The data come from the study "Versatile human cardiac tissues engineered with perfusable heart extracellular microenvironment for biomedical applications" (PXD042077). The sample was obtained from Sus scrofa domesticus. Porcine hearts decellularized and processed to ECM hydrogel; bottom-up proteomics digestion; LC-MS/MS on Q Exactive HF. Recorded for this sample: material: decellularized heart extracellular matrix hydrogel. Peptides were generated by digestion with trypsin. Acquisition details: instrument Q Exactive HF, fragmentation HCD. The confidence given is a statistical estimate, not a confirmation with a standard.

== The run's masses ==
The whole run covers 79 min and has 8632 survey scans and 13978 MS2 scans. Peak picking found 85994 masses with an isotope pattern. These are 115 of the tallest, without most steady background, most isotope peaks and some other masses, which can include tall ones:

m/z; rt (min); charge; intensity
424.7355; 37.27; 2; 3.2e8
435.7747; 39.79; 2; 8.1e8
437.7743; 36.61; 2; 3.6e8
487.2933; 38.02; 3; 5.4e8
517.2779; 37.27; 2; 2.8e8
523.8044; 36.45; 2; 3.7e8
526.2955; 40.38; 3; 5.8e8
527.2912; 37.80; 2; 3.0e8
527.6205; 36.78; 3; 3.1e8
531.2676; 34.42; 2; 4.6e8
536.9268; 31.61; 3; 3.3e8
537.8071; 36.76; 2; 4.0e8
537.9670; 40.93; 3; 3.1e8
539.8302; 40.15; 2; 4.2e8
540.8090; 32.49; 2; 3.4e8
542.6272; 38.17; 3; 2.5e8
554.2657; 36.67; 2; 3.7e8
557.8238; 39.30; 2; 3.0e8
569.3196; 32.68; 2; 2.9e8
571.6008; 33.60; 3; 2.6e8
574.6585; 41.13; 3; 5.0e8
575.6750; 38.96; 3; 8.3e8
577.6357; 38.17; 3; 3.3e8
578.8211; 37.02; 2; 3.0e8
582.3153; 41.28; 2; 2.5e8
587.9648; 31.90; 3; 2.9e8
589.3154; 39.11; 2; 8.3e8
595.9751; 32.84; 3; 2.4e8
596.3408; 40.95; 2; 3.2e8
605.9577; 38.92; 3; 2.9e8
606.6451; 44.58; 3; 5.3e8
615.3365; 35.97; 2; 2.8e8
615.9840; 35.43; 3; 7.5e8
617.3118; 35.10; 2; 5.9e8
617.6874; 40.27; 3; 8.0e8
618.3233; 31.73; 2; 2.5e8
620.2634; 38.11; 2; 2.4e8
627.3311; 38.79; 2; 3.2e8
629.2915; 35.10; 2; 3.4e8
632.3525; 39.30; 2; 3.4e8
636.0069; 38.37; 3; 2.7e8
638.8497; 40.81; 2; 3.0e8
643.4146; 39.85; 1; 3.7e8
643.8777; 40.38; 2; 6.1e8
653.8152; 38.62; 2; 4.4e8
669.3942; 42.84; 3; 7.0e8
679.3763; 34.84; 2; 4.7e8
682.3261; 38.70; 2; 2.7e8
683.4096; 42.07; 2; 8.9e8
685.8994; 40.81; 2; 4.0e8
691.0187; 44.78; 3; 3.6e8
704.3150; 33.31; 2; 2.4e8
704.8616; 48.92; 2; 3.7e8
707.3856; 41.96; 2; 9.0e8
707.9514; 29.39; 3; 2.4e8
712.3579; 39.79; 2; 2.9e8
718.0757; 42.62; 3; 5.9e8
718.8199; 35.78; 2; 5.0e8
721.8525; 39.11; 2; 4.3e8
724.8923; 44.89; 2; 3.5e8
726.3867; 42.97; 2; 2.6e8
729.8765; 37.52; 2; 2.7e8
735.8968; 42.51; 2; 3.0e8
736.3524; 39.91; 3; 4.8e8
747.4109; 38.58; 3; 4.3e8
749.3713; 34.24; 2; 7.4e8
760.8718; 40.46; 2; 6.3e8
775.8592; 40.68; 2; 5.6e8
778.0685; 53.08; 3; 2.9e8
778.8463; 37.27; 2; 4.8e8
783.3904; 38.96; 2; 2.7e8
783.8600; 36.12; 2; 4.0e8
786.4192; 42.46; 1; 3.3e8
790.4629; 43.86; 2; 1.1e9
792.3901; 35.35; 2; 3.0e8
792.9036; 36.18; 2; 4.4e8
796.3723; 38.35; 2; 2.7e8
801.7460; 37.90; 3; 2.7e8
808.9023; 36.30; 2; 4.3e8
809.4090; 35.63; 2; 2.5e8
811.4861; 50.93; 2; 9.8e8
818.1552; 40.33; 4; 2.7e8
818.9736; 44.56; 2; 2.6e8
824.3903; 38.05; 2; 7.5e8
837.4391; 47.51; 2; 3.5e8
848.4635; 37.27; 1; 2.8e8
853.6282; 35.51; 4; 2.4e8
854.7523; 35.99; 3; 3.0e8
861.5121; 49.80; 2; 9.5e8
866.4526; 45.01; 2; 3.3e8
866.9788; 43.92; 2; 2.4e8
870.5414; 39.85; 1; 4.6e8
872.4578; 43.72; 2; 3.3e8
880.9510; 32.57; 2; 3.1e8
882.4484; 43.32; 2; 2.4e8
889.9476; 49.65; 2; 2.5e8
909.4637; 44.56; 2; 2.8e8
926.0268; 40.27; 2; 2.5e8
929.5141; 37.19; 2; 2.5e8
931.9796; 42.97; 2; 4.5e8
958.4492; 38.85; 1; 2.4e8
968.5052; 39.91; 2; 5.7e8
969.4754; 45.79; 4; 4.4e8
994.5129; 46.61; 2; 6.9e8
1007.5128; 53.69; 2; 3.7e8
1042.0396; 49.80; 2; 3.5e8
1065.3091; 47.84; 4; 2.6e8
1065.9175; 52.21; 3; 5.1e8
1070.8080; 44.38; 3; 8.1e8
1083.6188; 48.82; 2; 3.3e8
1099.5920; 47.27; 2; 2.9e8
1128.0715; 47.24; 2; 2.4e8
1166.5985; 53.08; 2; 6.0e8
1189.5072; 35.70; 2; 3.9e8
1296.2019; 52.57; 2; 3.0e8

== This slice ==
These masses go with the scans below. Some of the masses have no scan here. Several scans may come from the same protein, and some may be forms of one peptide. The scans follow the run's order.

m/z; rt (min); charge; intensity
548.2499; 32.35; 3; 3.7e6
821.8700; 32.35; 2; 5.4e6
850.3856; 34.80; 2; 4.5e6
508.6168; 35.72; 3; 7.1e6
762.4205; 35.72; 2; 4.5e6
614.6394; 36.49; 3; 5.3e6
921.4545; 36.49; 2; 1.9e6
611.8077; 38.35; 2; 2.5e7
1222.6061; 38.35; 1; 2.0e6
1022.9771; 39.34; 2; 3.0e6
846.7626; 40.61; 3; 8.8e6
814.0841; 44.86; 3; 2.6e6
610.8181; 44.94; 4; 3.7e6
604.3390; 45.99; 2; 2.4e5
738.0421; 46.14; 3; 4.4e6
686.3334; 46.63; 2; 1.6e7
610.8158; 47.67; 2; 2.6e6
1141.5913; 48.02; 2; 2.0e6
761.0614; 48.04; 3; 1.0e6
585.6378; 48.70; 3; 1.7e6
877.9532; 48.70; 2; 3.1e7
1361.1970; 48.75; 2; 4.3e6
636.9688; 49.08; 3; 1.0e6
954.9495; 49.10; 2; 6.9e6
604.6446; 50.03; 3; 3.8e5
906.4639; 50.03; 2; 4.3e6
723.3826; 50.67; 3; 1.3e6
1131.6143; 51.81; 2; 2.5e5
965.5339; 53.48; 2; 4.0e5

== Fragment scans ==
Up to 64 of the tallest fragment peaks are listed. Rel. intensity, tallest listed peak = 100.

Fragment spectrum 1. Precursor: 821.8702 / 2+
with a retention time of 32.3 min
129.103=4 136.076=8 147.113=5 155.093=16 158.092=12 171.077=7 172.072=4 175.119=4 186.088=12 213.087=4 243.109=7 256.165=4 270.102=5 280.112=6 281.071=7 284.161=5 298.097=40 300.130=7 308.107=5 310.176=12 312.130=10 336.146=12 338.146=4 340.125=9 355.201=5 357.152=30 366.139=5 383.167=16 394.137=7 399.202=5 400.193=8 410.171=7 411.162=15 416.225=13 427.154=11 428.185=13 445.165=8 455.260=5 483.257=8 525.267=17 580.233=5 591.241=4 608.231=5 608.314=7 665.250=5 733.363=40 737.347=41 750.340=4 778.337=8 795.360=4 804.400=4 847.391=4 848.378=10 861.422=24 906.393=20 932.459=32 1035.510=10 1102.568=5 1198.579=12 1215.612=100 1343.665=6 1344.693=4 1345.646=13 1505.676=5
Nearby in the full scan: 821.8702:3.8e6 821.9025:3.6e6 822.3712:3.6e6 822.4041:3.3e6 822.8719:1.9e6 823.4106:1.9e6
Possible identities:
1. HC[Carbamidomethyl]FYGLQPDSQYK 0.99
Fragment matches: y6 = 737.347; b2 = 298.097; b7 = 906.393; y4 = 525.267; y11 = 1345.646; y10 = 1198.579; y2 = 310.176; b3-H2O = 427.154; y7-NH3 = 848.378; y9 = 1035.510; immonium Y = 136.076; b6 = 778.337; b3 = 445.165; y12 = 1505.676; y1 = 147.113; a2 = 270.102; b4 = 608.231; b5 = 665.250; a4 = 580.233; y1-H2O = 129.103; a6 = 750.340; y7-H2O = 847.391; PDSQY internal = 591.241

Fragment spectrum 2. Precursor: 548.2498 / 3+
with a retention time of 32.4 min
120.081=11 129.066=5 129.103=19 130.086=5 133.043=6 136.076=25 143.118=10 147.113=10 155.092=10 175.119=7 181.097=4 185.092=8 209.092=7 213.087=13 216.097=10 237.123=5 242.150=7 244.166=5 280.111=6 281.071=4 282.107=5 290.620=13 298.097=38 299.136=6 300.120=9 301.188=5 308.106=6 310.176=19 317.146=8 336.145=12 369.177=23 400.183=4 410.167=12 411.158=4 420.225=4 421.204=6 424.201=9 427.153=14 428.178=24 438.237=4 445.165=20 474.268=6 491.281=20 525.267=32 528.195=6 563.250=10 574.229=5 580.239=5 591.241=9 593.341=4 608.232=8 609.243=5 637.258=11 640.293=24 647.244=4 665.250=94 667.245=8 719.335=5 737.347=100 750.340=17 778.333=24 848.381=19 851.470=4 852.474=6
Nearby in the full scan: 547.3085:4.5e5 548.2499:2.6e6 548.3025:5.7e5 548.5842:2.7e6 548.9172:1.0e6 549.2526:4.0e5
Same neutral mass as scan 1, in a different charge state and at about the same time. Shared peaks include that scan's b3, b4, b5, b6, y1, y2, y4 and y6.
Possible identities:
1. HC[Carbamidomethyl]FYGLQPDSQYK 0.99
Fragment matches: y6 = 737.347; b5 = 665.250; b2 = 298.097; y4 = 525.267; immonium Y = 136.076; y5 = 640.293; QPDS internal = 428.178; b6 = 778.333; y6(2+) = 369.177; b3 = 445.165; y2 = 310.176; y1-H2O = 129.103; y7-NH3 = 848.381; a6 = 750.340; b3-H2O = 427.153; PD internal = 213.087; immonium F = 120.081; a5 = 637.258; SQ internal = 216.097; y1 = 147.113; y7-H2O(2+) = 424.201; PDS internal = 300.120; PDSQY internal = 591.241; b4 = 608.232; PD-CO internal = 185.092; LQ internal = 242.150; C[Carbamidomethyl]F internal = 308.106; y3-NH3 = 421.204; C[Carbamidomethyl]F-CO internal = 280.111; immonium C(cam) = 133.043; C[Carbamidomethyl]FYG internal = 528.195; y6-H2O = 719.335; PDS-H2O internal = 282.107; a4 = 580.239; y1-NH3 = 130.086; b5-H2O = 647.244; y3 = 438.237; y3-H2O = 420.225

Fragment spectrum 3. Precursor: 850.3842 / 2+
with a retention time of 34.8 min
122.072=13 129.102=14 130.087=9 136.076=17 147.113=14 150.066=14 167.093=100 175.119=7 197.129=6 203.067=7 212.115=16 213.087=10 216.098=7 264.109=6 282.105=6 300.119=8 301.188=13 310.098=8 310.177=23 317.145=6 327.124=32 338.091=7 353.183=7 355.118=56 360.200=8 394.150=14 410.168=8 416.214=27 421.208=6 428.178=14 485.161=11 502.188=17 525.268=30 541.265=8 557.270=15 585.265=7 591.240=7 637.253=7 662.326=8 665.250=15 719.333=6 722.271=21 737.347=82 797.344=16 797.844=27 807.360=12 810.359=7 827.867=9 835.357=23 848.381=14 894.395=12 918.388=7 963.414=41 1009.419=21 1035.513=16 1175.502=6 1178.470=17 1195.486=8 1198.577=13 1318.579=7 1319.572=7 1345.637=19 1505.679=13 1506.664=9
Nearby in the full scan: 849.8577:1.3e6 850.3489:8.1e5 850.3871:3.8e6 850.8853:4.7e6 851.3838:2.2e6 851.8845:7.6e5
Relative to scan 2, this peptide measures about 57.03 Da heavier. Shared peaks include scan 2's y1, y2, y4 and y6. Shifted by that mass: scan 2's b2 to 355.118, b3 to 502.188, b4 to 665.250, b5 to 722.271, b6 to 835.357.
Possible identities:
1. [Carbamidomethyl]-HC[Carbamidomethyl]FYGLQPDSQYK 0.70
2. H[Carbamidomethyl]C[Carbamidomethyl]FYGLQPDSQYK 0.20
Fragment matches (first sequence): a1 = 167.093; y6 = 737.347; b2 = 355.118; b7 = 963.414; a2 = 327.124; y4 = 525.268; b6 = 835.357; y2 = 310.177; b5 = 722.271; y11 = 1345.637; immonium Y = 136.076; b3 = 502.188; y9 = 1035.513; b4 = 665.250; QPDS internal = 428.178; y1 = 147.113; y7-NH3 = 848.381; y1-H2O = 129.102; y12 = 1505.679; y10 = 1198.577; a6 = 807.360; PD internal = 213.087; y1-NH3 = 130.087; PDS internal = 300.119; a4 = 637.253; SQ internal = 216.098; PDSQY internal = 591.240; DS internal = 203.067; y6-H2O = 719.333; y3-NH3 = 421.208; b9 = 1175.502

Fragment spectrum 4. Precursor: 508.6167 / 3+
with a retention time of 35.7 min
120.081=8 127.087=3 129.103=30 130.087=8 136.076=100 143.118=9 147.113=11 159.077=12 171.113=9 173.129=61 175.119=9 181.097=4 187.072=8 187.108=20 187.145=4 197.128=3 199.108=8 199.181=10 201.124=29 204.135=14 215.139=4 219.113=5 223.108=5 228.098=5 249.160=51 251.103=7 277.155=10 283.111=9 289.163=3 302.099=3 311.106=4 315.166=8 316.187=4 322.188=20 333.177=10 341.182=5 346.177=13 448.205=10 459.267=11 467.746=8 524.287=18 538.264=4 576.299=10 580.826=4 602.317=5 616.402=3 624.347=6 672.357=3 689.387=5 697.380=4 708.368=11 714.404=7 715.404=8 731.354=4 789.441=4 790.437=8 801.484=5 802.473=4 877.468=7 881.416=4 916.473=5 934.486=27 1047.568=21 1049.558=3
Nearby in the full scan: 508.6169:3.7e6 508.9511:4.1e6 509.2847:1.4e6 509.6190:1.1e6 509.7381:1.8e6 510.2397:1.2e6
Possible identities:
1. LYSILGSTLKDEGK 0.99
Fragment matches: immonium Y = 136.076; SI-CO internal = 173.129; a2 = 249.160; y1-H2O = 129.103; SI internal = 201.124; y9 = 934.486; y10 = 1047.568; y2-NH3 = 187.108; y10(2+) = 524.287; y2 = 204.135; b3-H2O = 346.177; EG-CO internal = 159.077; y1 = 147.113; y5 = 576.299; y3 = 333.177; y4 = 448.205; b2 = 277.155; LG-CO internal = 143.118; LG internal = 171.113; y3-H2O = 315.166; EG internal = 187.072; y1-NH3 = 130.087; y9(2+) = 467.746; y7 = 790.437; y8 = 877.468; YS internal = 251.103; y12(2+) = 624.347; y6 = 689.387; y9-H2O = 916.473; YS-CO internal = 223.108; TL-CO internal = 187.145; TL internal = 215.139; y11(2+) = 580.826; TL-H2O internal = 197.128; DEG internal = 302.099; y6-NH3 = 672.357

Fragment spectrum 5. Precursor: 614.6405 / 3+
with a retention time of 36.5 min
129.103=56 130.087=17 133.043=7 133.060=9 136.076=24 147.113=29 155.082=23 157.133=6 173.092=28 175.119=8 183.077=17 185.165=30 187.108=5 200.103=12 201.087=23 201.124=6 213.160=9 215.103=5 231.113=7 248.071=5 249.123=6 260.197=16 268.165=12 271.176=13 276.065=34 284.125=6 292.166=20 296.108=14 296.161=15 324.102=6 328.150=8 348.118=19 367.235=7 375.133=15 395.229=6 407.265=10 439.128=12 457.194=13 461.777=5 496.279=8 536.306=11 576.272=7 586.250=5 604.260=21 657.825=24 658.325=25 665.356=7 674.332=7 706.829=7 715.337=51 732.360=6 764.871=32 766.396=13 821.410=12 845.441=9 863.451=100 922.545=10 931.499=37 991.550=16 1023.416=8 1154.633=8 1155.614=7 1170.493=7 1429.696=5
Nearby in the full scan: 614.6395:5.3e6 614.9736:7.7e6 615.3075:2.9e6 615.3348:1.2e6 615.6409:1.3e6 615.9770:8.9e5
Possible identities:
1. EALVDC[Carbamidomethyl]YKPTEEFIK 0.99
Fragment matches: y7 = 863.451; y1-H2O = 129.103; y11(2+) = 715.337; DC[Carbamidomethyl] internal = 276.065; y12(2+) = 764.871; LV-CO internal = 185.165; y1 = 147.113; a2 = 173.092; y10(2+)+i = 658.325; immonium Y = 136.076; y10(2+) = 657.825; b2 = 201.087; PTEEF internal = 604.260; YK internal = 292.166; b2-H2O = 183.077; y1-NH3 = 130.087; y8 = 991.550; y2 = 260.197; b3-H2O = 296.161; VDC[Carbamidomethyl] internal = 375.133; C[Carbamidomethyl]Y-CO internal = 296.108; PTEE internal = 457.194; y6 = 766.396; y13(2+) = 821.410; DC[Carbamidomethyl]Y internal = 439.128; y4 = 536.306; y3 = 407.265; LV internal = 213.160; y7-H2O = 845.441; y8(2+) = 496.279; PTE internal = 328.150; immonium C(cam) = 133.043; y11-NH3(2+) = 706.829; y5 = 665.356; b4-H2O = 395.229; C[Carbamidomethyl]Y internal = 324.102; DC[Carbamidomethyl]-CO internal = 248.071; VD internal = 215.103; VD-CO internal = 187.108

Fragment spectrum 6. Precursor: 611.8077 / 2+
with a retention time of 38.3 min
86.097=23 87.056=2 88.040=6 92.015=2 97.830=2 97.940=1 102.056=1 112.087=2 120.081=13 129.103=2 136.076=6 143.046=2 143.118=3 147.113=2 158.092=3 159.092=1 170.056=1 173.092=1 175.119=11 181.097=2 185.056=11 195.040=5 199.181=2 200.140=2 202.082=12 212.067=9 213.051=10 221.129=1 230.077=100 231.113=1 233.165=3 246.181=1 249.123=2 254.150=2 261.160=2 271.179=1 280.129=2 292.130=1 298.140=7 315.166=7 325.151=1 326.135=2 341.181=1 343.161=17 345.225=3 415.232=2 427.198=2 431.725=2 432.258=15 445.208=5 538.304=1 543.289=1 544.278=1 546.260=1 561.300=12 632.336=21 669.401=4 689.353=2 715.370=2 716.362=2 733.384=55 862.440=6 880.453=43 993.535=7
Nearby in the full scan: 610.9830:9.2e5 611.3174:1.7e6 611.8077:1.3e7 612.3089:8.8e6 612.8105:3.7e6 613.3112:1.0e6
Possible identities:
1. DNLFTAESGIR 0.99
Fragment matches: b2 = 230.077; y7 = 733.384; y8 = 880.453; immonium L/I = 86.097; y6 = 632.336; b3 = 343.161; y4 = 432.258; immonium F = 120.081; a2 = 202.082; y5 = 561.300; y1 = 175.119; b2-NH3 = 213.051; b2-H2O = 212.067; a3 = 315.166; y9 = 993.535; a1 = 88.040; y8-H2O = 862.440; LF-CO internal = 233.165; y3 = 345.225; y1-NH3 = 158.092; b3-NH3 = 326.135; y7-H2O = 715.370; FT internal = 249.123; y8-H2O(2+) = 431.725; y7-NH3 = 716.362; y4-NH3 = 415.232; LF internal = 261.160; immonium R-NH3 = 112.087; immonium N = 87.056; y5-H2O = 543.289; FT-CO internal = 221.129; FT-H2O internal = 231.113; y2-NH3 = 271.179; TA internal = 173.092; y5-NH3 = 544.278; immonium E = 102.056; b3-H2O = 325.151

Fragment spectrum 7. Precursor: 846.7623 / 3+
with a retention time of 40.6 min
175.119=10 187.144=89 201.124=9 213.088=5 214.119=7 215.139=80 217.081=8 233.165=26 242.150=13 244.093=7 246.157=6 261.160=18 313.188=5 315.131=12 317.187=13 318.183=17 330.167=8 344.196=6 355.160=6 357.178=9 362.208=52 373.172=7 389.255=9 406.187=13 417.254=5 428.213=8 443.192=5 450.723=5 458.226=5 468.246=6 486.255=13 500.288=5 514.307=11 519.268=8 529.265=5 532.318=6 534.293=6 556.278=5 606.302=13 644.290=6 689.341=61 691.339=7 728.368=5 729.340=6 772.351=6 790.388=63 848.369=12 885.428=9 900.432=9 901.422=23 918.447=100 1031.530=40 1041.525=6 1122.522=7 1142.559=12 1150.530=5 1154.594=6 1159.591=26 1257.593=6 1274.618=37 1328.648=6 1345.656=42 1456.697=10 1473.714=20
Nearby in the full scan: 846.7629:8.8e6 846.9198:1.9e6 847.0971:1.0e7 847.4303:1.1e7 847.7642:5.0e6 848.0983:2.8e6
Possible identities: unknown

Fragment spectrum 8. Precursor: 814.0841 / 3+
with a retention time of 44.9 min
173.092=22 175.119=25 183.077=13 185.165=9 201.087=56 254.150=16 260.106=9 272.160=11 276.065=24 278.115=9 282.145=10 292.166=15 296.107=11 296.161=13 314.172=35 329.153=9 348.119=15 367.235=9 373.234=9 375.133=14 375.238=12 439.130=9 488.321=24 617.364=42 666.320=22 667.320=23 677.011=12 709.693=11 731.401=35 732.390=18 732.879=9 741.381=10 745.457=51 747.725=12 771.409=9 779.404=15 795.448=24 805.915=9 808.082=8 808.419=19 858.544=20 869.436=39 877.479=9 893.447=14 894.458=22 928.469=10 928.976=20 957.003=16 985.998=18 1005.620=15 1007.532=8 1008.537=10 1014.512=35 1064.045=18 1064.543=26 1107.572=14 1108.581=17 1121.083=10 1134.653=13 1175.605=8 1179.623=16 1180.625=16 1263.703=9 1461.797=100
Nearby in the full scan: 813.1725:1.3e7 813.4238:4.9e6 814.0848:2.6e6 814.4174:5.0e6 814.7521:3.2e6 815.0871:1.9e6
Relative to scan 5, this peptide measures about 598.33 Da heavier. The peaks in common include scan 5's b2. Shifted by that mass: that scan's y1 to 745.457 (y6 here), y2 to 858.544 (y7 here), y4 to 1134.653 (y9 here), y5 to 1263.703 (y10 here), y7 to 1461.797 (y12 here).
Possible identities:
1. EALVDC[Carbamidomethyl]YKPTEEFIKELLSR 0.99
Fragment matches: y12 = 1461.797; b2 = 201.087; y6 = 745.457; y5 = 617.364; y12(2+) = 731.401; b3 = 314.172; y16(2+) = 1014.512; y17(2+)+i = 1064.543; y1 = 175.119; y4 = 488.321; DC[Carbamidomethyl] internal = 276.065; y13(2+) = 795.448; a2 = 173.092; y7 = 858.544; precursor-NH3(3+) = 808.419; y17(2+) = 1064.045; y15(2+) = 957.003; y8 = 1005.620; YK internal = 292.166; VDC[Carbamidomethyl] internal = 375.133; b3-H2O = 296.161; b2-H2O = 183.077; y9 = 1134.653; y3 = 375.238; y10 = 1263.703; DC[Carbamidomethyl]Y internal = 439.130; y6(2+) = 373.234; precursor-H2O(3+) = 808.082

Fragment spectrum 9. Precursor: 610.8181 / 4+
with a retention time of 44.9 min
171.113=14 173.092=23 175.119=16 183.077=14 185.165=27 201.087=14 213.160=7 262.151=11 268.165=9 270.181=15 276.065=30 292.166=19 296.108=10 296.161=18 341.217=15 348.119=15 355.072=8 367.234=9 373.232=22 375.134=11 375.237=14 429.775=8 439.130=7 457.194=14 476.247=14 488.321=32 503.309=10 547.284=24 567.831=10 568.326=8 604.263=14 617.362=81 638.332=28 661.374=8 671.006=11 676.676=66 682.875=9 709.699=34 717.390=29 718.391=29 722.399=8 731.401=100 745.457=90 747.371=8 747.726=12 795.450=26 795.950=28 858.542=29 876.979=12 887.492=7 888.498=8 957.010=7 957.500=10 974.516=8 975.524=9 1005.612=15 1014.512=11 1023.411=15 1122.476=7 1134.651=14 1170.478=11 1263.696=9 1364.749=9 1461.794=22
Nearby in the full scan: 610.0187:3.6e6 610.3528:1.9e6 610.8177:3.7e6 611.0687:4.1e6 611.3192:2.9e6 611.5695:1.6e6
The same neutral mass as scan 8, in a different charge state and at about the same time. Recurring here: scan 8's y7, y8, y9, y10, y12, y12(2+), y13(2+) and y16(2+).
Possible identities:
1. EALVDC[Carbamidomethyl]YKPTEEFIKELLSR 0.99
Fragment matches: y12(2+) = 731.401; y6 = 745.457; y5 = 617.362; y16(3+) = 676.676; y17(3+) = 709.699; y4 = 488.321; DC[Carbamidomethyl] internal = 276.065; y7 = 858.542; y15(3+) = 638.332; y13(2+)+i = 795.950; LV-CO internal = 185.165; y13(2+) = 795.450; a2 = 173.092; y12 = 1461.794; y6(2+) = 373.232; YK internal = 292.166; b3-H2O = 296.161; y1 = 175.119; y8 = 1005.612; b2-H2O = 183.077; y3 = 375.237; PTEEF internal = 604.263; y9 = 1134.651; b2 = 201.087; PTEE internal = 457.194; y14(2+) = 876.979; y2 = 262.151; y16(2+) = 1014.512; VDC[Carbamidomethyl] internal = 375.134; y9(2+) = 567.831; y8(2+) = 503.309; y10 = 1263.696; y11(2+) = 682.875; y11 = 1364.749; y7(2+) = 429.775; y12-H2O(2+) = 722.399; LV internal = 213.160; DC[Carbamidomethyl]Y internal = 439.130
Likely co-fragmented peptide: GLVAIITGGASGLGLATAER, charge 3, m/z 609.68; its peaks: b2 = 171.113; b3 = 270.181; b4 = 341.217; y4 = 476.247; y5 = 547.284; y7 = 717.390; y9 = 887.492

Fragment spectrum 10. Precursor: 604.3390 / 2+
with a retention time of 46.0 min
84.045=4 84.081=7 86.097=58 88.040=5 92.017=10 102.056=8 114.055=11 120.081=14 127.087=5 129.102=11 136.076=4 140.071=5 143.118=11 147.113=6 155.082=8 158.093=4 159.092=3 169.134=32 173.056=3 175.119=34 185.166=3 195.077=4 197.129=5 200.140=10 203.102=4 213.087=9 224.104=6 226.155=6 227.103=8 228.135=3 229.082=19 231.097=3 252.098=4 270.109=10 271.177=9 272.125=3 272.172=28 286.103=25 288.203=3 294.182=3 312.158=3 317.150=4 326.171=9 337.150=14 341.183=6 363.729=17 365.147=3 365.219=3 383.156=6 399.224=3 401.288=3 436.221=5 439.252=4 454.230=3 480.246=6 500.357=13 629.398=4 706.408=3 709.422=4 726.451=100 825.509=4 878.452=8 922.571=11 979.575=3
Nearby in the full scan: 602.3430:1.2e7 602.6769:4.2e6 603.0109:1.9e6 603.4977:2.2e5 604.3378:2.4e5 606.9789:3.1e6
Possible identities:
1. [Acetyl]-ADGPVPEVLLR 0.99
Fragment matches: y6 = 726.451; immonium L/I = 86.097; y1 = 175.119; PV-CO internal = 169.134; b3 = 286.103; b2 = 229.082; y6(2+) = 363.729; y4 = 500.357; b1 = 114.055; y8 = 922.571; DGP internal = 270.109; VPE internal = 326.171; y2-NH3 = 271.177; GP internal = 155.082; PE internal = 227.103; immonium E = 102.056; b4 = 383.156; immonium D = 88.040; PV internal = 197.129; GP-CO internal = 127.087; immonium E-H2O = 84.045; PEVL internal = 439.252; y6-NH3 = 709.422; y5 = 629.398; y1-NH3 = 158.093; b4-H2O = 365.147; y2 = 288.203; PVP internal = 294.182; y3 = 401.288; DG internal = 173.056

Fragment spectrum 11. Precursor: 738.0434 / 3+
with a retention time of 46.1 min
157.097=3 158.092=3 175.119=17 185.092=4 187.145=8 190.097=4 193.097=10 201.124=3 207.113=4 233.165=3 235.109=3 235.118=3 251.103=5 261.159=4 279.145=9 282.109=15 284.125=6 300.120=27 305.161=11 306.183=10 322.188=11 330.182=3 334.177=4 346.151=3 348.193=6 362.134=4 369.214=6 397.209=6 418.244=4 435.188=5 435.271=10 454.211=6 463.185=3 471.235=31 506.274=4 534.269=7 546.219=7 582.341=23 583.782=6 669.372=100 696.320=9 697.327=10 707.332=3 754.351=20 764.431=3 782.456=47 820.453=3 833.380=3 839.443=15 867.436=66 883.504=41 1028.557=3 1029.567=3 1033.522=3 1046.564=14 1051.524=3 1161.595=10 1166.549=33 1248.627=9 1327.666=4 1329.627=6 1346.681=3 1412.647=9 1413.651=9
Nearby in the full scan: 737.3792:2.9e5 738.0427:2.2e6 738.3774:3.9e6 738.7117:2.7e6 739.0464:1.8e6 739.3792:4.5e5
Possible identities:
1. [Carbamidomethyl]-YLHPEGLPSDYTISFLFR 0.65
Fragment matches: y5 = 669.372; b7 = 867.436; y6 = 782.456; y7 = 883.504; b10 = 1166.549; b3 = 471.235; PSD internal = 300.120; y4 = 582.341; b6 = 754.351; y1 = 175.119; a7 = 839.443; PSD-H2O internal = 282.109; y8 = 1046.564; y2 = 322.188; y2-NH3 = 305.161; a2 = 306.183; a1 = 193.097; y3 = 435.271; y9 = 1161.595; b5 = 697.327; b12-H2O+i = 1413.651; b12-H2O = 1412.647; y10 = 1248.627; ISF internal = 348.193; b10(2+) = 583.782; PEG internal = 284.125; PEGL internal = 397.209; PS internal = 185.092; FL internal = 261.159; SF-CO internal = 207.113; y3-NH3 = 418.244; y11-H2O = 1327.666; b2 = 334.177; HP internal = 235.118; y8-H2O+i = 1029.567; b9 = 1051.524; SF internal = 235.109; PSDY internal = 463.185; y8-H2O = 1028.557; PS-CO internal = 157.097; FL-CO internal = 233.165; IS internal = 201.124; y1-NH3 = 158.092; ISF-H2O internal = 330.182

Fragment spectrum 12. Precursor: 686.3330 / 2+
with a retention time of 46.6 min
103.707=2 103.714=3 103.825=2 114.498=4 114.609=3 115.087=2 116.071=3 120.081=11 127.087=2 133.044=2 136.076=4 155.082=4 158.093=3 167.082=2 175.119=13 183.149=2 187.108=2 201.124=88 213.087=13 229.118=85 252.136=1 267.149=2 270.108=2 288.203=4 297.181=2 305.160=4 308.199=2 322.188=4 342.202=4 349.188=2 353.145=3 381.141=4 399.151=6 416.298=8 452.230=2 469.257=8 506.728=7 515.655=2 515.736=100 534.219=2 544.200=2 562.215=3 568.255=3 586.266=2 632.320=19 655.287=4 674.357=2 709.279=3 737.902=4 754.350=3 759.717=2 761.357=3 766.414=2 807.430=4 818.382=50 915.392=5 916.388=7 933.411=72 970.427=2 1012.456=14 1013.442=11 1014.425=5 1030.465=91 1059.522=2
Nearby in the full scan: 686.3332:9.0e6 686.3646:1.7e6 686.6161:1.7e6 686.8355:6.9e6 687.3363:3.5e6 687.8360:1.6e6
Possible identities: not identified

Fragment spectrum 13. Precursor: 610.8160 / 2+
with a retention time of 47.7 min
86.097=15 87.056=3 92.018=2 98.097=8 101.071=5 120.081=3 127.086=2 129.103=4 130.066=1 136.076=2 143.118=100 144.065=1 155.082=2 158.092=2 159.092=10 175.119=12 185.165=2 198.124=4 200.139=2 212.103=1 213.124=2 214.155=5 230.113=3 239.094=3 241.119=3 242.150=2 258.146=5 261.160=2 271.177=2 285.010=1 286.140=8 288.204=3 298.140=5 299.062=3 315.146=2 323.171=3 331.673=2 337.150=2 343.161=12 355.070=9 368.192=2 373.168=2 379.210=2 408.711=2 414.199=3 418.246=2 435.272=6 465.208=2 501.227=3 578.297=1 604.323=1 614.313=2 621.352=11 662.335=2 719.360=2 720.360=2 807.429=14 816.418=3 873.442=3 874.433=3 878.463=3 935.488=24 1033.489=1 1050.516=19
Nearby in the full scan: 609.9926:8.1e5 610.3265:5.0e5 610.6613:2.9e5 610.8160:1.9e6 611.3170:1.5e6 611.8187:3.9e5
Possible identities:
1. [Carbamidomethyl]-LDGAWWFLR 0.85
Fragment matches: a1 = 143.118; y7 = 935.488; y8 = 1050.516; immonium L/I = 86.097; y5 = 807.429; y1 = 175.119; b3 = 343.161; y4 = 621.352; immonium W = 159.092; b2 = 286.140; y3 = 435.272; a2 = 258.146; b4 = 414.199; y2 = 288.204; immonium F = 120.081; GAWW internal = 501.227; y6 = 878.463; y2-NH3 = 271.177; y3-NH3 = 418.246; y1-NH3 = 158.092; WW internal = 373.168; FL internal = 261.160; GAW internal = 315.146; y8-NH3 = 1033.489; y4-NH3 = 604.323

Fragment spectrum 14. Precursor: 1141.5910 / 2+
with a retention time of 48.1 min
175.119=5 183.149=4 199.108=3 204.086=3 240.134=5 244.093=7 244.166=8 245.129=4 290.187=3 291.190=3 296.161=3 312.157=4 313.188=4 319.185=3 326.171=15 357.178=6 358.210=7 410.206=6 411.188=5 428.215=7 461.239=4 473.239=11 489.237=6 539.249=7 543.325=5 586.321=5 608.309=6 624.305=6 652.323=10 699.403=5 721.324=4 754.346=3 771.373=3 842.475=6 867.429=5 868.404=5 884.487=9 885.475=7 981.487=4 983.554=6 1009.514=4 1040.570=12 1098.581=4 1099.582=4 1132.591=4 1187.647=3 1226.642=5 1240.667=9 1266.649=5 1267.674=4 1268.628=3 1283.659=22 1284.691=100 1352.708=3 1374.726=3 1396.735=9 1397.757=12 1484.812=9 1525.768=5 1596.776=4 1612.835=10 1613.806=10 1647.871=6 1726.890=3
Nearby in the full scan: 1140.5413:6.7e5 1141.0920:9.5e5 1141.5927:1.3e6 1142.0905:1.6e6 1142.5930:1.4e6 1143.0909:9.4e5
Possible identities:
1. QALDQLSEIGQDVGQLLDNPK via the M+1 peak 0.99
Fragment matches: y12 = 1283.659; y4 = 473.239; y15 = 1612.835; b6-NH3 = 652.323; y8 = 884.487; y13 = 1396.735; y2 = 244.166; y3 = 358.210; b4 = 428.215; b5-NH3 = 539.249; LDQ internal = 357.178; y9 = 983.554; b4-H2O = 410.206; b8-H2O = 867.429; b8-NH3 = 868.404; y6 = 699.403; b4-NH3 = 411.188; y5 = 586.321; y11 = 1226.642; y12-NH3 = 1266.649; y10+i = 1099.582; precursor-NH3(2+) = 1132.591; b3 = 313.188; y10 = 1098.581; b9-NH3 = 981.487; b3-NH3 = 296.161

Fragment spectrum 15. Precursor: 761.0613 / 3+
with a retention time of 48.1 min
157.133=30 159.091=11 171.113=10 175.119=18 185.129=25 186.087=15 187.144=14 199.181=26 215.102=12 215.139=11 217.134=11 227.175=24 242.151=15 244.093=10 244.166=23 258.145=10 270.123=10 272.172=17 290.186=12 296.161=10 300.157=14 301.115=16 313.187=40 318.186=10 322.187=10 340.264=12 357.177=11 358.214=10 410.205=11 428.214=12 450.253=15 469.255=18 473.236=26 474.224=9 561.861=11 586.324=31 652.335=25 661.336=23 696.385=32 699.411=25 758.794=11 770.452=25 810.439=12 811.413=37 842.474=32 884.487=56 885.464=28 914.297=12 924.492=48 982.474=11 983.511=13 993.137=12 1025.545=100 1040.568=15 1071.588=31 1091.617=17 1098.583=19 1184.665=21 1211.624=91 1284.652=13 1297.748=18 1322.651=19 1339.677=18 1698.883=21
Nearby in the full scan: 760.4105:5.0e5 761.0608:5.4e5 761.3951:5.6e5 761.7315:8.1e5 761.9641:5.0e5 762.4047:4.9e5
Possible identities:
1. QALDQLSEIGQDVGQLLDNPK 0.90
Fragment matches: y8 = 884.487; b3 = 313.187; y5 = 586.324; y4 = 473.236; y6 = 699.411; b6-NH3 = 652.335; y2 = 244.166; y10 = 1098.583; GQD internal = 301.115; ALD internal = 300.157; y7-NH3 = 810.439; b4 = 428.214; LDQ internal = 357.177; b4-H2O = 410.205; b3-NH3 = 296.161; y3 = 358.214

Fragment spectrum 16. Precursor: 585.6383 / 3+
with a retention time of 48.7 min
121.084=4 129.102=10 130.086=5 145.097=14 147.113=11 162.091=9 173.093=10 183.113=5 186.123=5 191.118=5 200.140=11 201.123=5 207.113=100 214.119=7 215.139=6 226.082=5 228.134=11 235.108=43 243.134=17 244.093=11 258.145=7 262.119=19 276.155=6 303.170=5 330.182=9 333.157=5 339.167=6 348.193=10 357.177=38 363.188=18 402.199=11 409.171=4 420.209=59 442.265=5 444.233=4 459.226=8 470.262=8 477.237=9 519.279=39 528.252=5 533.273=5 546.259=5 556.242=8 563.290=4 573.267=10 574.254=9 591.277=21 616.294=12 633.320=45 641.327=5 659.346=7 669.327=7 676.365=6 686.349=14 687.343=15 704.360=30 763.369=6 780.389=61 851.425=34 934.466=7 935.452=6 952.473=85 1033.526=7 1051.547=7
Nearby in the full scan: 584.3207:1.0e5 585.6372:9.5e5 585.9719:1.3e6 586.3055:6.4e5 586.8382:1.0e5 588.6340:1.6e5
Possible identities:
1. SFLENLVTAFNVGSEK 0.99
Fragment matches: a2 = 207.113; y9 = 952.473; y7 = 780.389; y4 = 420.209; y6 = 633.320; b2 = 235.108; y5 = 519.279; LEN internal = 357.177; y8 = 851.425; b6 = 704.360; b5 = 591.277; FN internal = 262.119; y3 = 363.188; LE internal = 243.134; b6-H2O = 686.349; y6-NH3 = 616.294; y1 = 147.113; EN internal = 244.093; NL-CO internal = 200.140; y4-H2O = 402.199; NL internal = 228.134; b5-H2O = 573.267; b3 = 348.193; y1-H2O = 129.102; y3-H2O(2+) = 173.093; b3-H2O = 330.182; b4 = 477.237; b5-NH3 = 574.254; LENL internal = 470.262; b4-H2O = 459.226; y2-H2O = 258.145; NV internal = 214.119; y10 = 1051.547; y10-H2O = 1033.526; y9-H2O = 934.466; y2 = 276.155; a6 = 676.365; y9-NH3 = 935.452; LEN-H2O internal = 339.167; LE-CO internal = 215.139; y7-NH3 = 763.369; VT internal = 201.123; VT-H2O internal = 183.113; AFN internal = 333.157; EN-H2O internal = 226.082; y1-NH3 = 130.086; NV-CO internal = 186.123

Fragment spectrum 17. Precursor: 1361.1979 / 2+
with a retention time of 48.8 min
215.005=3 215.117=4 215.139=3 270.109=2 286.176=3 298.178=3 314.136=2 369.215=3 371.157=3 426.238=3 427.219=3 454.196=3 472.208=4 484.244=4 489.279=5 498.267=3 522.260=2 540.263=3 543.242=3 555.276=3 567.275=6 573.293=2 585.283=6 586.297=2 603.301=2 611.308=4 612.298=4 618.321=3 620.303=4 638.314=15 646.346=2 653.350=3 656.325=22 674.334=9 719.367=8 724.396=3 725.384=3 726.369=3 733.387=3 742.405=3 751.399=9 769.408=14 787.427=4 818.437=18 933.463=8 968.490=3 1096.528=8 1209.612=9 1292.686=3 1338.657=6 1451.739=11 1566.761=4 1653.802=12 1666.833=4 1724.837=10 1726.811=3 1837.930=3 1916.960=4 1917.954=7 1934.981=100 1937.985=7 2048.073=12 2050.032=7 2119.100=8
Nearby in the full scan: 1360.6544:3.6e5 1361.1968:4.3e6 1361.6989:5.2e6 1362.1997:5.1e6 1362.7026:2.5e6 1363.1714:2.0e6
Possible identities:
1. GTETTLALPIASDLELYDVTENSLR 0.99
Fragment matches: y17 = 1934.981; b7-H2O = 656.325; y7 = 818.437; b8-H2O = 769.408; y18 = 2048.073; y14 = 1653.802; y12 = 1451.739; y15 = 1724.837; y10 = 1209.612; b7 = 674.334; y19 = 2119.100; y6 = 719.367; y9 = 1096.528; y8 = 933.463; y17-NH3 = 1917.954; b6-H2O = 585.283; y11 = 1338.657; y4 = 489.279; y13 = 1566.761; PIASD internal = 484.244; y17-H2O = 1916.960; b5-H2O = 472.208; b8 = 787.427; PIAS internal = 369.215; b4-H2O = 371.157; y12(2+) = 726.369; TLA internal = 286.176; y16 = 1837.930; y5 = 618.321; TL internal = 215.139; b6 = 603.301; b3-H2O = 270.109; a7 = 646.346

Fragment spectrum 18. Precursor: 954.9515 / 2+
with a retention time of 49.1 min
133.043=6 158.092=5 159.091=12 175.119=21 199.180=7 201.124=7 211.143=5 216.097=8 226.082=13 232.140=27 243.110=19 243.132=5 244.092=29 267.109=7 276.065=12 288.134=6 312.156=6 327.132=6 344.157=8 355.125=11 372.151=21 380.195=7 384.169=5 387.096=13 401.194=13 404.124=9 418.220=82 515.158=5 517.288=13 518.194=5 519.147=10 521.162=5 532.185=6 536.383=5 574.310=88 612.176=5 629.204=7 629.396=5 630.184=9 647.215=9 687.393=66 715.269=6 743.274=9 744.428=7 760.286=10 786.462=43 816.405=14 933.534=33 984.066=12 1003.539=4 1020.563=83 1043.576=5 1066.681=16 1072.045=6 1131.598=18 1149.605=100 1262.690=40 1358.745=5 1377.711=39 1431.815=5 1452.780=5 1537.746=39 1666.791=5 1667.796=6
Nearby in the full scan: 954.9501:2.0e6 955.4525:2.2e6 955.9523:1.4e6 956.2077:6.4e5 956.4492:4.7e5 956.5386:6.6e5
Possible identities:
1. GANEC[Carbamidomethyl]DIESFVLGVWGR 0.99
Fragment matches: y10 = 1149.605; y5 = 574.310; y9 = 1020.563; y3 = 418.220; y6 = 687.393; y7 = 786.462; y11 = 1262.690; y13 = 1537.746; y12 = 1377.711; y8 = 933.534; NE internal = 244.092; y2 = 232.140; b4 = 372.151; y1 = 175.119; b3 = 243.110; y10-H2O = 1131.598; y3-NH3 = 401.194; b3-NH3 = 226.082; y4 = 517.288; immonium W = 159.091; C[Carbamidomethyl]D internal = 276.065; b4-NH3 = 355.125; b7 = 760.286; NEC[Carbamidomethyl]D internal = 519.147; b6 = 647.215; NEC[Carbamidomethyl] internal = 404.124; b6-NH3 = 630.184; a4 = 344.157; NE-CO internal = 216.097; b6-H2O = 629.204; y14+i = 1667.796; immonium C(cam) = 133.043; b5 = 532.185; EC[Carbamidomethyl]DI internal = 518.194; y14 = 1666.791; y1-NH3 = 158.092; b5-NH3 = 515.158; IE internal = 243.132; y9-NH3 = 1003.539

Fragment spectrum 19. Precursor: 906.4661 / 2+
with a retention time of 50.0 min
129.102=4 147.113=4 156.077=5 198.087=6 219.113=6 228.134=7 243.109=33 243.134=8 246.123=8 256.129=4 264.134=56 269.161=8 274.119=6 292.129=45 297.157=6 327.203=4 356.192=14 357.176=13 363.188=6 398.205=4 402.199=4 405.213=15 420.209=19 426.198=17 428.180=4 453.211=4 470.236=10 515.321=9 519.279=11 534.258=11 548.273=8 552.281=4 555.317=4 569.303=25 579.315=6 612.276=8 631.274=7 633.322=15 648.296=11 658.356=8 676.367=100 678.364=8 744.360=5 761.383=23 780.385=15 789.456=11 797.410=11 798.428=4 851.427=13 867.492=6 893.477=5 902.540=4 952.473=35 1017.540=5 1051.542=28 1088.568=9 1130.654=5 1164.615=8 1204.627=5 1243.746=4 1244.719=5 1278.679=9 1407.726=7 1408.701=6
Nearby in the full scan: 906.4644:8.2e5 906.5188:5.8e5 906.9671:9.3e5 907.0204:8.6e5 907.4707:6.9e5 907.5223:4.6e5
Compared with scan 16, the neutral mass is about 57.02 Da heavier. Shared peaks include that scan's y3, y4, y5, y6, y7, y8, y9 and y10. Shifted by that mass: that scan's b2 to 292.129, b3 to 405.213, b4 to 534.258, b5 to 648.296, b6 to 761.383.
Possible identities:
1. [Carbamidomethyl]-SFLENLVTAFNVGSEK 0.70
Fragment matches: a2 = 264.134; b2 = 292.129; y9 = 952.473; y10 = 1051.542; b6 = 761.383; y4 = 420.209; y6 = 633.322; b3 = 405.213; y7 = 780.385; LEN internal = 357.176; y8 = 851.427; b5 = 648.296; b4 = 534.258; y5 = 519.279; y12 = 1278.679; LE internal = 243.134; y11 = 1164.615; b5-NH3 = 631.274; y13 = 1407.726; NL internal = 228.134; AF internal = 219.113; b2-H2O = 274.119; y3 = 363.188; b6-NH3 = 744.360; y4-H2O = 402.199; NLV internal = 327.203; y1-H2O = 129.102; y1 = 147.113

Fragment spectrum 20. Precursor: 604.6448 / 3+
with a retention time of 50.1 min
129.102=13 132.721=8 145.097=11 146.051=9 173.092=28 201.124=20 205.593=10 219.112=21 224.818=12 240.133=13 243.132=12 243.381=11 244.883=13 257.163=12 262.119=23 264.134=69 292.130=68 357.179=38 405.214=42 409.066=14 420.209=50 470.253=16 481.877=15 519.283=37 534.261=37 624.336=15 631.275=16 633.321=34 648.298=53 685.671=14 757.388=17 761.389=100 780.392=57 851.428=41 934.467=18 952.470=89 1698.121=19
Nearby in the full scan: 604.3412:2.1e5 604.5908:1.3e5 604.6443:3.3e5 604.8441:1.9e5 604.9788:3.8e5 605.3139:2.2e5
Relative to scan 16, the neutral mass is about 57.02 Da heavier. Recurring here: scan 16's y4, y5, y6, y7, y8 and y9. Moved by the same mass: scan 16's b2 to 292.130, b3 to 405.214, b4 to 534.261, b5 to 648.298, b6 to 761.389.
Possible identities:
1. [Carbamidomethyl]-SFLENLVTAFNVGSEK 0.75
Fragment matches: b6 = 761.389; y9 = 952.470; a2 = 264.134; b2 = 292.130; y7 = 780.392; b5 = 648.298; y4 = 420.209; b3 = 405.214; y8 = 851.428; LEN internal = 357.179; b4 = 534.261; y5 = 519.283; y6 = 633.321; y3-H2O(2+) = 173.092; FN internal = 262.119; AF internal = 219.112; VT internal = 201.124; y9-H2O = 934.467; b5-NH3 = 631.275; y1-H2O = 129.102

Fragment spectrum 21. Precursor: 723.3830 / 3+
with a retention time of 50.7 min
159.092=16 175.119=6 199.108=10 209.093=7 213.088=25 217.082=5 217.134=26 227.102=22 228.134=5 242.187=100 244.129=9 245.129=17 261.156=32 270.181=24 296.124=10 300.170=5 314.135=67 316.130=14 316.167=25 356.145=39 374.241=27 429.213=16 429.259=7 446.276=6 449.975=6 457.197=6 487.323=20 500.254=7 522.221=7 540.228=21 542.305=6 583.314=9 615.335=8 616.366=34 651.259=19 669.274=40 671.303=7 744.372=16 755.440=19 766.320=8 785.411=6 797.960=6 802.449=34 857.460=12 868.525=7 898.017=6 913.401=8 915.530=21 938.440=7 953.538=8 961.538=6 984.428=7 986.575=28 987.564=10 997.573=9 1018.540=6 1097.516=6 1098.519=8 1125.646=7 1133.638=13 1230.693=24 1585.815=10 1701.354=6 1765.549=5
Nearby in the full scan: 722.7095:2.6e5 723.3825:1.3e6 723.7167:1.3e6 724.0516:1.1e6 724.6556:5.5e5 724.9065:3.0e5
Possible identities:
1. [Carbamidomethyl]-VLPDTPEEPFALWEILNK 0.70
Fragment matches: a2 = 242.187; PDT internal = 314.135; PDTPEE internal = 669.274; PEE internal = 356.145; y6 = 802.449; y5 = 616.366; y2 = 261.156; y8 = 986.575; y3 = 374.241; PF-CO internal = 217.134; PFA internal = 316.167; PD internal = 213.088; y10 = 1230.693; b2 = 270.181; PE internal = 227.102; y7 = 915.530; PDTPE internal = 540.228; y4 = 487.323; PF internal = 245.129; immonium W = 159.092; PFALWE internal = 744.372; LWE internal = 429.213; WE internal = 316.130; y9 = 1133.638; PDT-H2O internal = 296.124; TP internal = 199.108; y13 = 1585.815; b5 = 583.314; y2-NH3 = 244.129; PE-H2O internal = 209.093; PEEPFA internal = 671.303; ALWE internal = 500.254; b8 = 938.440; y6-NH3 = 785.411; TPEE internal = 457.197; LN internal = 228.134; y5-NH3(2+) = 300.170; DT internal = 217.082

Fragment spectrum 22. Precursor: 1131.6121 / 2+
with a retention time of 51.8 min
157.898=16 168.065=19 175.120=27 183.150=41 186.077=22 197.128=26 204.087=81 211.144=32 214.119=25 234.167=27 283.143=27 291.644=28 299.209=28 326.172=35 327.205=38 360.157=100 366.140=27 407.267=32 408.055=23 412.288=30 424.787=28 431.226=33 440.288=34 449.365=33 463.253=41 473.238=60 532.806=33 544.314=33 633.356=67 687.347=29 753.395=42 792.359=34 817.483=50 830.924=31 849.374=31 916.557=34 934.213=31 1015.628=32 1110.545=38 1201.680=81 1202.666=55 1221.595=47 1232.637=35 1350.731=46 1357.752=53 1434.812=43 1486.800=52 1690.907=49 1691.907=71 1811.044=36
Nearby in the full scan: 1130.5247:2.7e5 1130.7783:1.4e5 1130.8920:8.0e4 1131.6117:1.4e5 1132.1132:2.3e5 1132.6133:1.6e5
Possible identities:
1. IPFDVGFEGVGEVVALGLSASAK 0.99
Fragment matches: PFD internal = 360.157; y13 = 1201.680; y18+i = 1691.907; y7 = 633.356; b4 = 473.238; y15 = 1357.752; y16 = 1486.800; y9 = 817.483; y18 = 1690.907; y5 = 463.253; a2 = 183.150; y10 = 916.557; y11 = 1015.628; b2 = 211.144; GVG internal = 214.119

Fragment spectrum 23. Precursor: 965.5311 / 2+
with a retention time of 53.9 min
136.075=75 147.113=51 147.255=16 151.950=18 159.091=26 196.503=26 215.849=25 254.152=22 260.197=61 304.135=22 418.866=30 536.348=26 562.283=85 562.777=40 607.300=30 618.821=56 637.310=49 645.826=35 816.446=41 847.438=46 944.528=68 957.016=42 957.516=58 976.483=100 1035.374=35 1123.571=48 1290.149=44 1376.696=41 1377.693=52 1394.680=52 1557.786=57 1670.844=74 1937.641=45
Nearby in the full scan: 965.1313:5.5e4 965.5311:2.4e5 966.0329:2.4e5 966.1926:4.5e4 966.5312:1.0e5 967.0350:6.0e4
Possible identities:
1. [Carbamyl]-ERPPNPIEFLASYLLK 0.50
Fragment matches: b8 = 976.483; b9(2+) = 562.283; immonium Y = 136.075; b14 = 1670.844; y2 = 260.197; precursor-NH3(2+)+i = 957.516; b13 = 1557.786; b10(2+) = 618.821; b12-NH3 = 1377.693; b12 = 1394.680; y1 = 147.113; b5 = 637.310; b9 = 1123.571; b7 = 847.438; precursor-NH3(2+) = 957.016; b12-H2O = 1376.696; b11-NH3(2+) = 645.826; y4 = 536.348

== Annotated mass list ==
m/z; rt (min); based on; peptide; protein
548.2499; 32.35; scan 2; HC[Carbamidomethyl]FYGLQPDSQYK; Collagen alpha-1(XIV) chain (A0A480LFD9)
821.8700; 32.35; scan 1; HC[Carbamidomethyl]FYGLQPDSQYK; Collagen alpha-1(XIV) chain (A0A480LFD9)
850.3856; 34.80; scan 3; [Carbamidomethyl]-HC[Carbamidomethyl]FYGLQPDSQYK (site uncertain); Collagen alpha-1(XIV) chain (A0A480LFD9)
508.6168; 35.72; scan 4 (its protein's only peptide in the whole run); LYSILGSTLKDEGK; WDR1 (rests on one peptide)
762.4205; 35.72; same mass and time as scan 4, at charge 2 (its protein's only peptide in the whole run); LYSILGSTLKDEGK; WDR1 (rests on one peptide)
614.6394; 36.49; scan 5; EALVDC[Carbamidomethyl]YKPTEEFIK; PPP1R14C
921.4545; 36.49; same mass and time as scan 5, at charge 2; EALVDC[Carbamidomethyl]YKPTEEFIK; PPP1R14C
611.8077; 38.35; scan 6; DNLFTAESGIR; Collagen alpha-1(XIV) chain (A0A480LFD9)
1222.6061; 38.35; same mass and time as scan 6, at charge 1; DNLFTAESGIR; Collagen alpha-1(XIV) chain (A0A480LFD9)
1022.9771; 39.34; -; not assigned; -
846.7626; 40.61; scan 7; not assigned; -
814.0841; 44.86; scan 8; EALVDC[Carbamidomethyl]YKPTEEFIKELLSR; PPP1R14C
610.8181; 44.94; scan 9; EALVDC[Carbamidomethyl]YKPTEEFIKELLSR; PPP1R14C
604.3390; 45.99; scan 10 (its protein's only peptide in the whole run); [Acetyl]-ADGPVPEVLLR; FARSA (rests on one peptide)
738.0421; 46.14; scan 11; [Carbamidomethyl]-YLHPEGLPSDYTISFLFR (uncertain); Collagen alpha-1(XIV) chain (A0A480LFD9), if the peptide is right
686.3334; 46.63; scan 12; not assigned; -
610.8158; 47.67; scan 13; [Carbamidomethyl]-LDGAWWFLR; TINAGL1
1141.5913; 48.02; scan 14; QALDQLSEIGQDVGQLLDNPK via the M+1 peak; Utrophin (A0A4X1VQ13)
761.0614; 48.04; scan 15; QALDQLSEIGQDVGQLLDNPK; Utrophin (A0A4X1VQ13)
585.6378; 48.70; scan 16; SFLENLVTAFNVGSEK; Collagen alpha-1(XIV) chain (A0A480LFD9)
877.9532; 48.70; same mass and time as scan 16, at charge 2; SFLENLVTAFNVGSEK; Collagen alpha-1(XIV) chain (A0A480LFD9)
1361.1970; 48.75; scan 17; GTETTLALPIASDLELYDVTENSLR; Collagen alpha-1(XIV) chain (A0A480LFD9)
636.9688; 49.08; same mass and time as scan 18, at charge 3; GANEC[Carbamidomethyl]DIESFVLGVWGR; TINAGL1
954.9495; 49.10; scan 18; GANEC[Carbamidomethyl]DIESFVLGVWGR; TINAGL1
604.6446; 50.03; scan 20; [Carbamidomethyl]-SFLENLVTAFNVGSEK (uncertain); Collagen alpha-1(XIV) chain (A0A480LFD9), if the peptide is right
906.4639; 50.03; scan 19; [Carbamidomethyl]-SFLENLVTAFNVGSEK (uncertain); Collagen alpha-1(XIV) chain (A0A480LFD9), if the peptide is right
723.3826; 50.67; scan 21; [Carbamidomethyl]-VLPDTPEEPFALWEILNK (uncertain); Collagen alpha-1(XIV) chain (A0A480LFD9), if the peptide is right
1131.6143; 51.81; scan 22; IPFDVGFEGVGEVVALGLSASAK; PTGR3
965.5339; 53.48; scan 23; [Carbamyl]-ERPPNPIEFLASYLLK (uncertain); DPY30, if the peptide is right

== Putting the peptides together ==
- Scans 1, 2, 3, 6, 16 and 17: 4 peptides of Collagen alpha-1(XIV) chain (A0A480LFD9). These scans cover residues 198-213, 455-479, 991-1003 and 1140-1150 of its 1799 residues. Scans 11, 19, 20 and 21 may belong here too.
- Scans 5, 8 and 9: 2 peptides of Protein phosphatase 1 regulatory subunit 14 (PPP1R14C, A0A5G2RL03). These scans cover residues 131-150 of its 165 residues.
- Scans 13 and 18: 2 peptides of Tubulointerstitial nephritis antigen like 1 (TINAGL1, A0A8D0UVX6). These scans cover residues 308-316 and 475-491 of its 500 residues.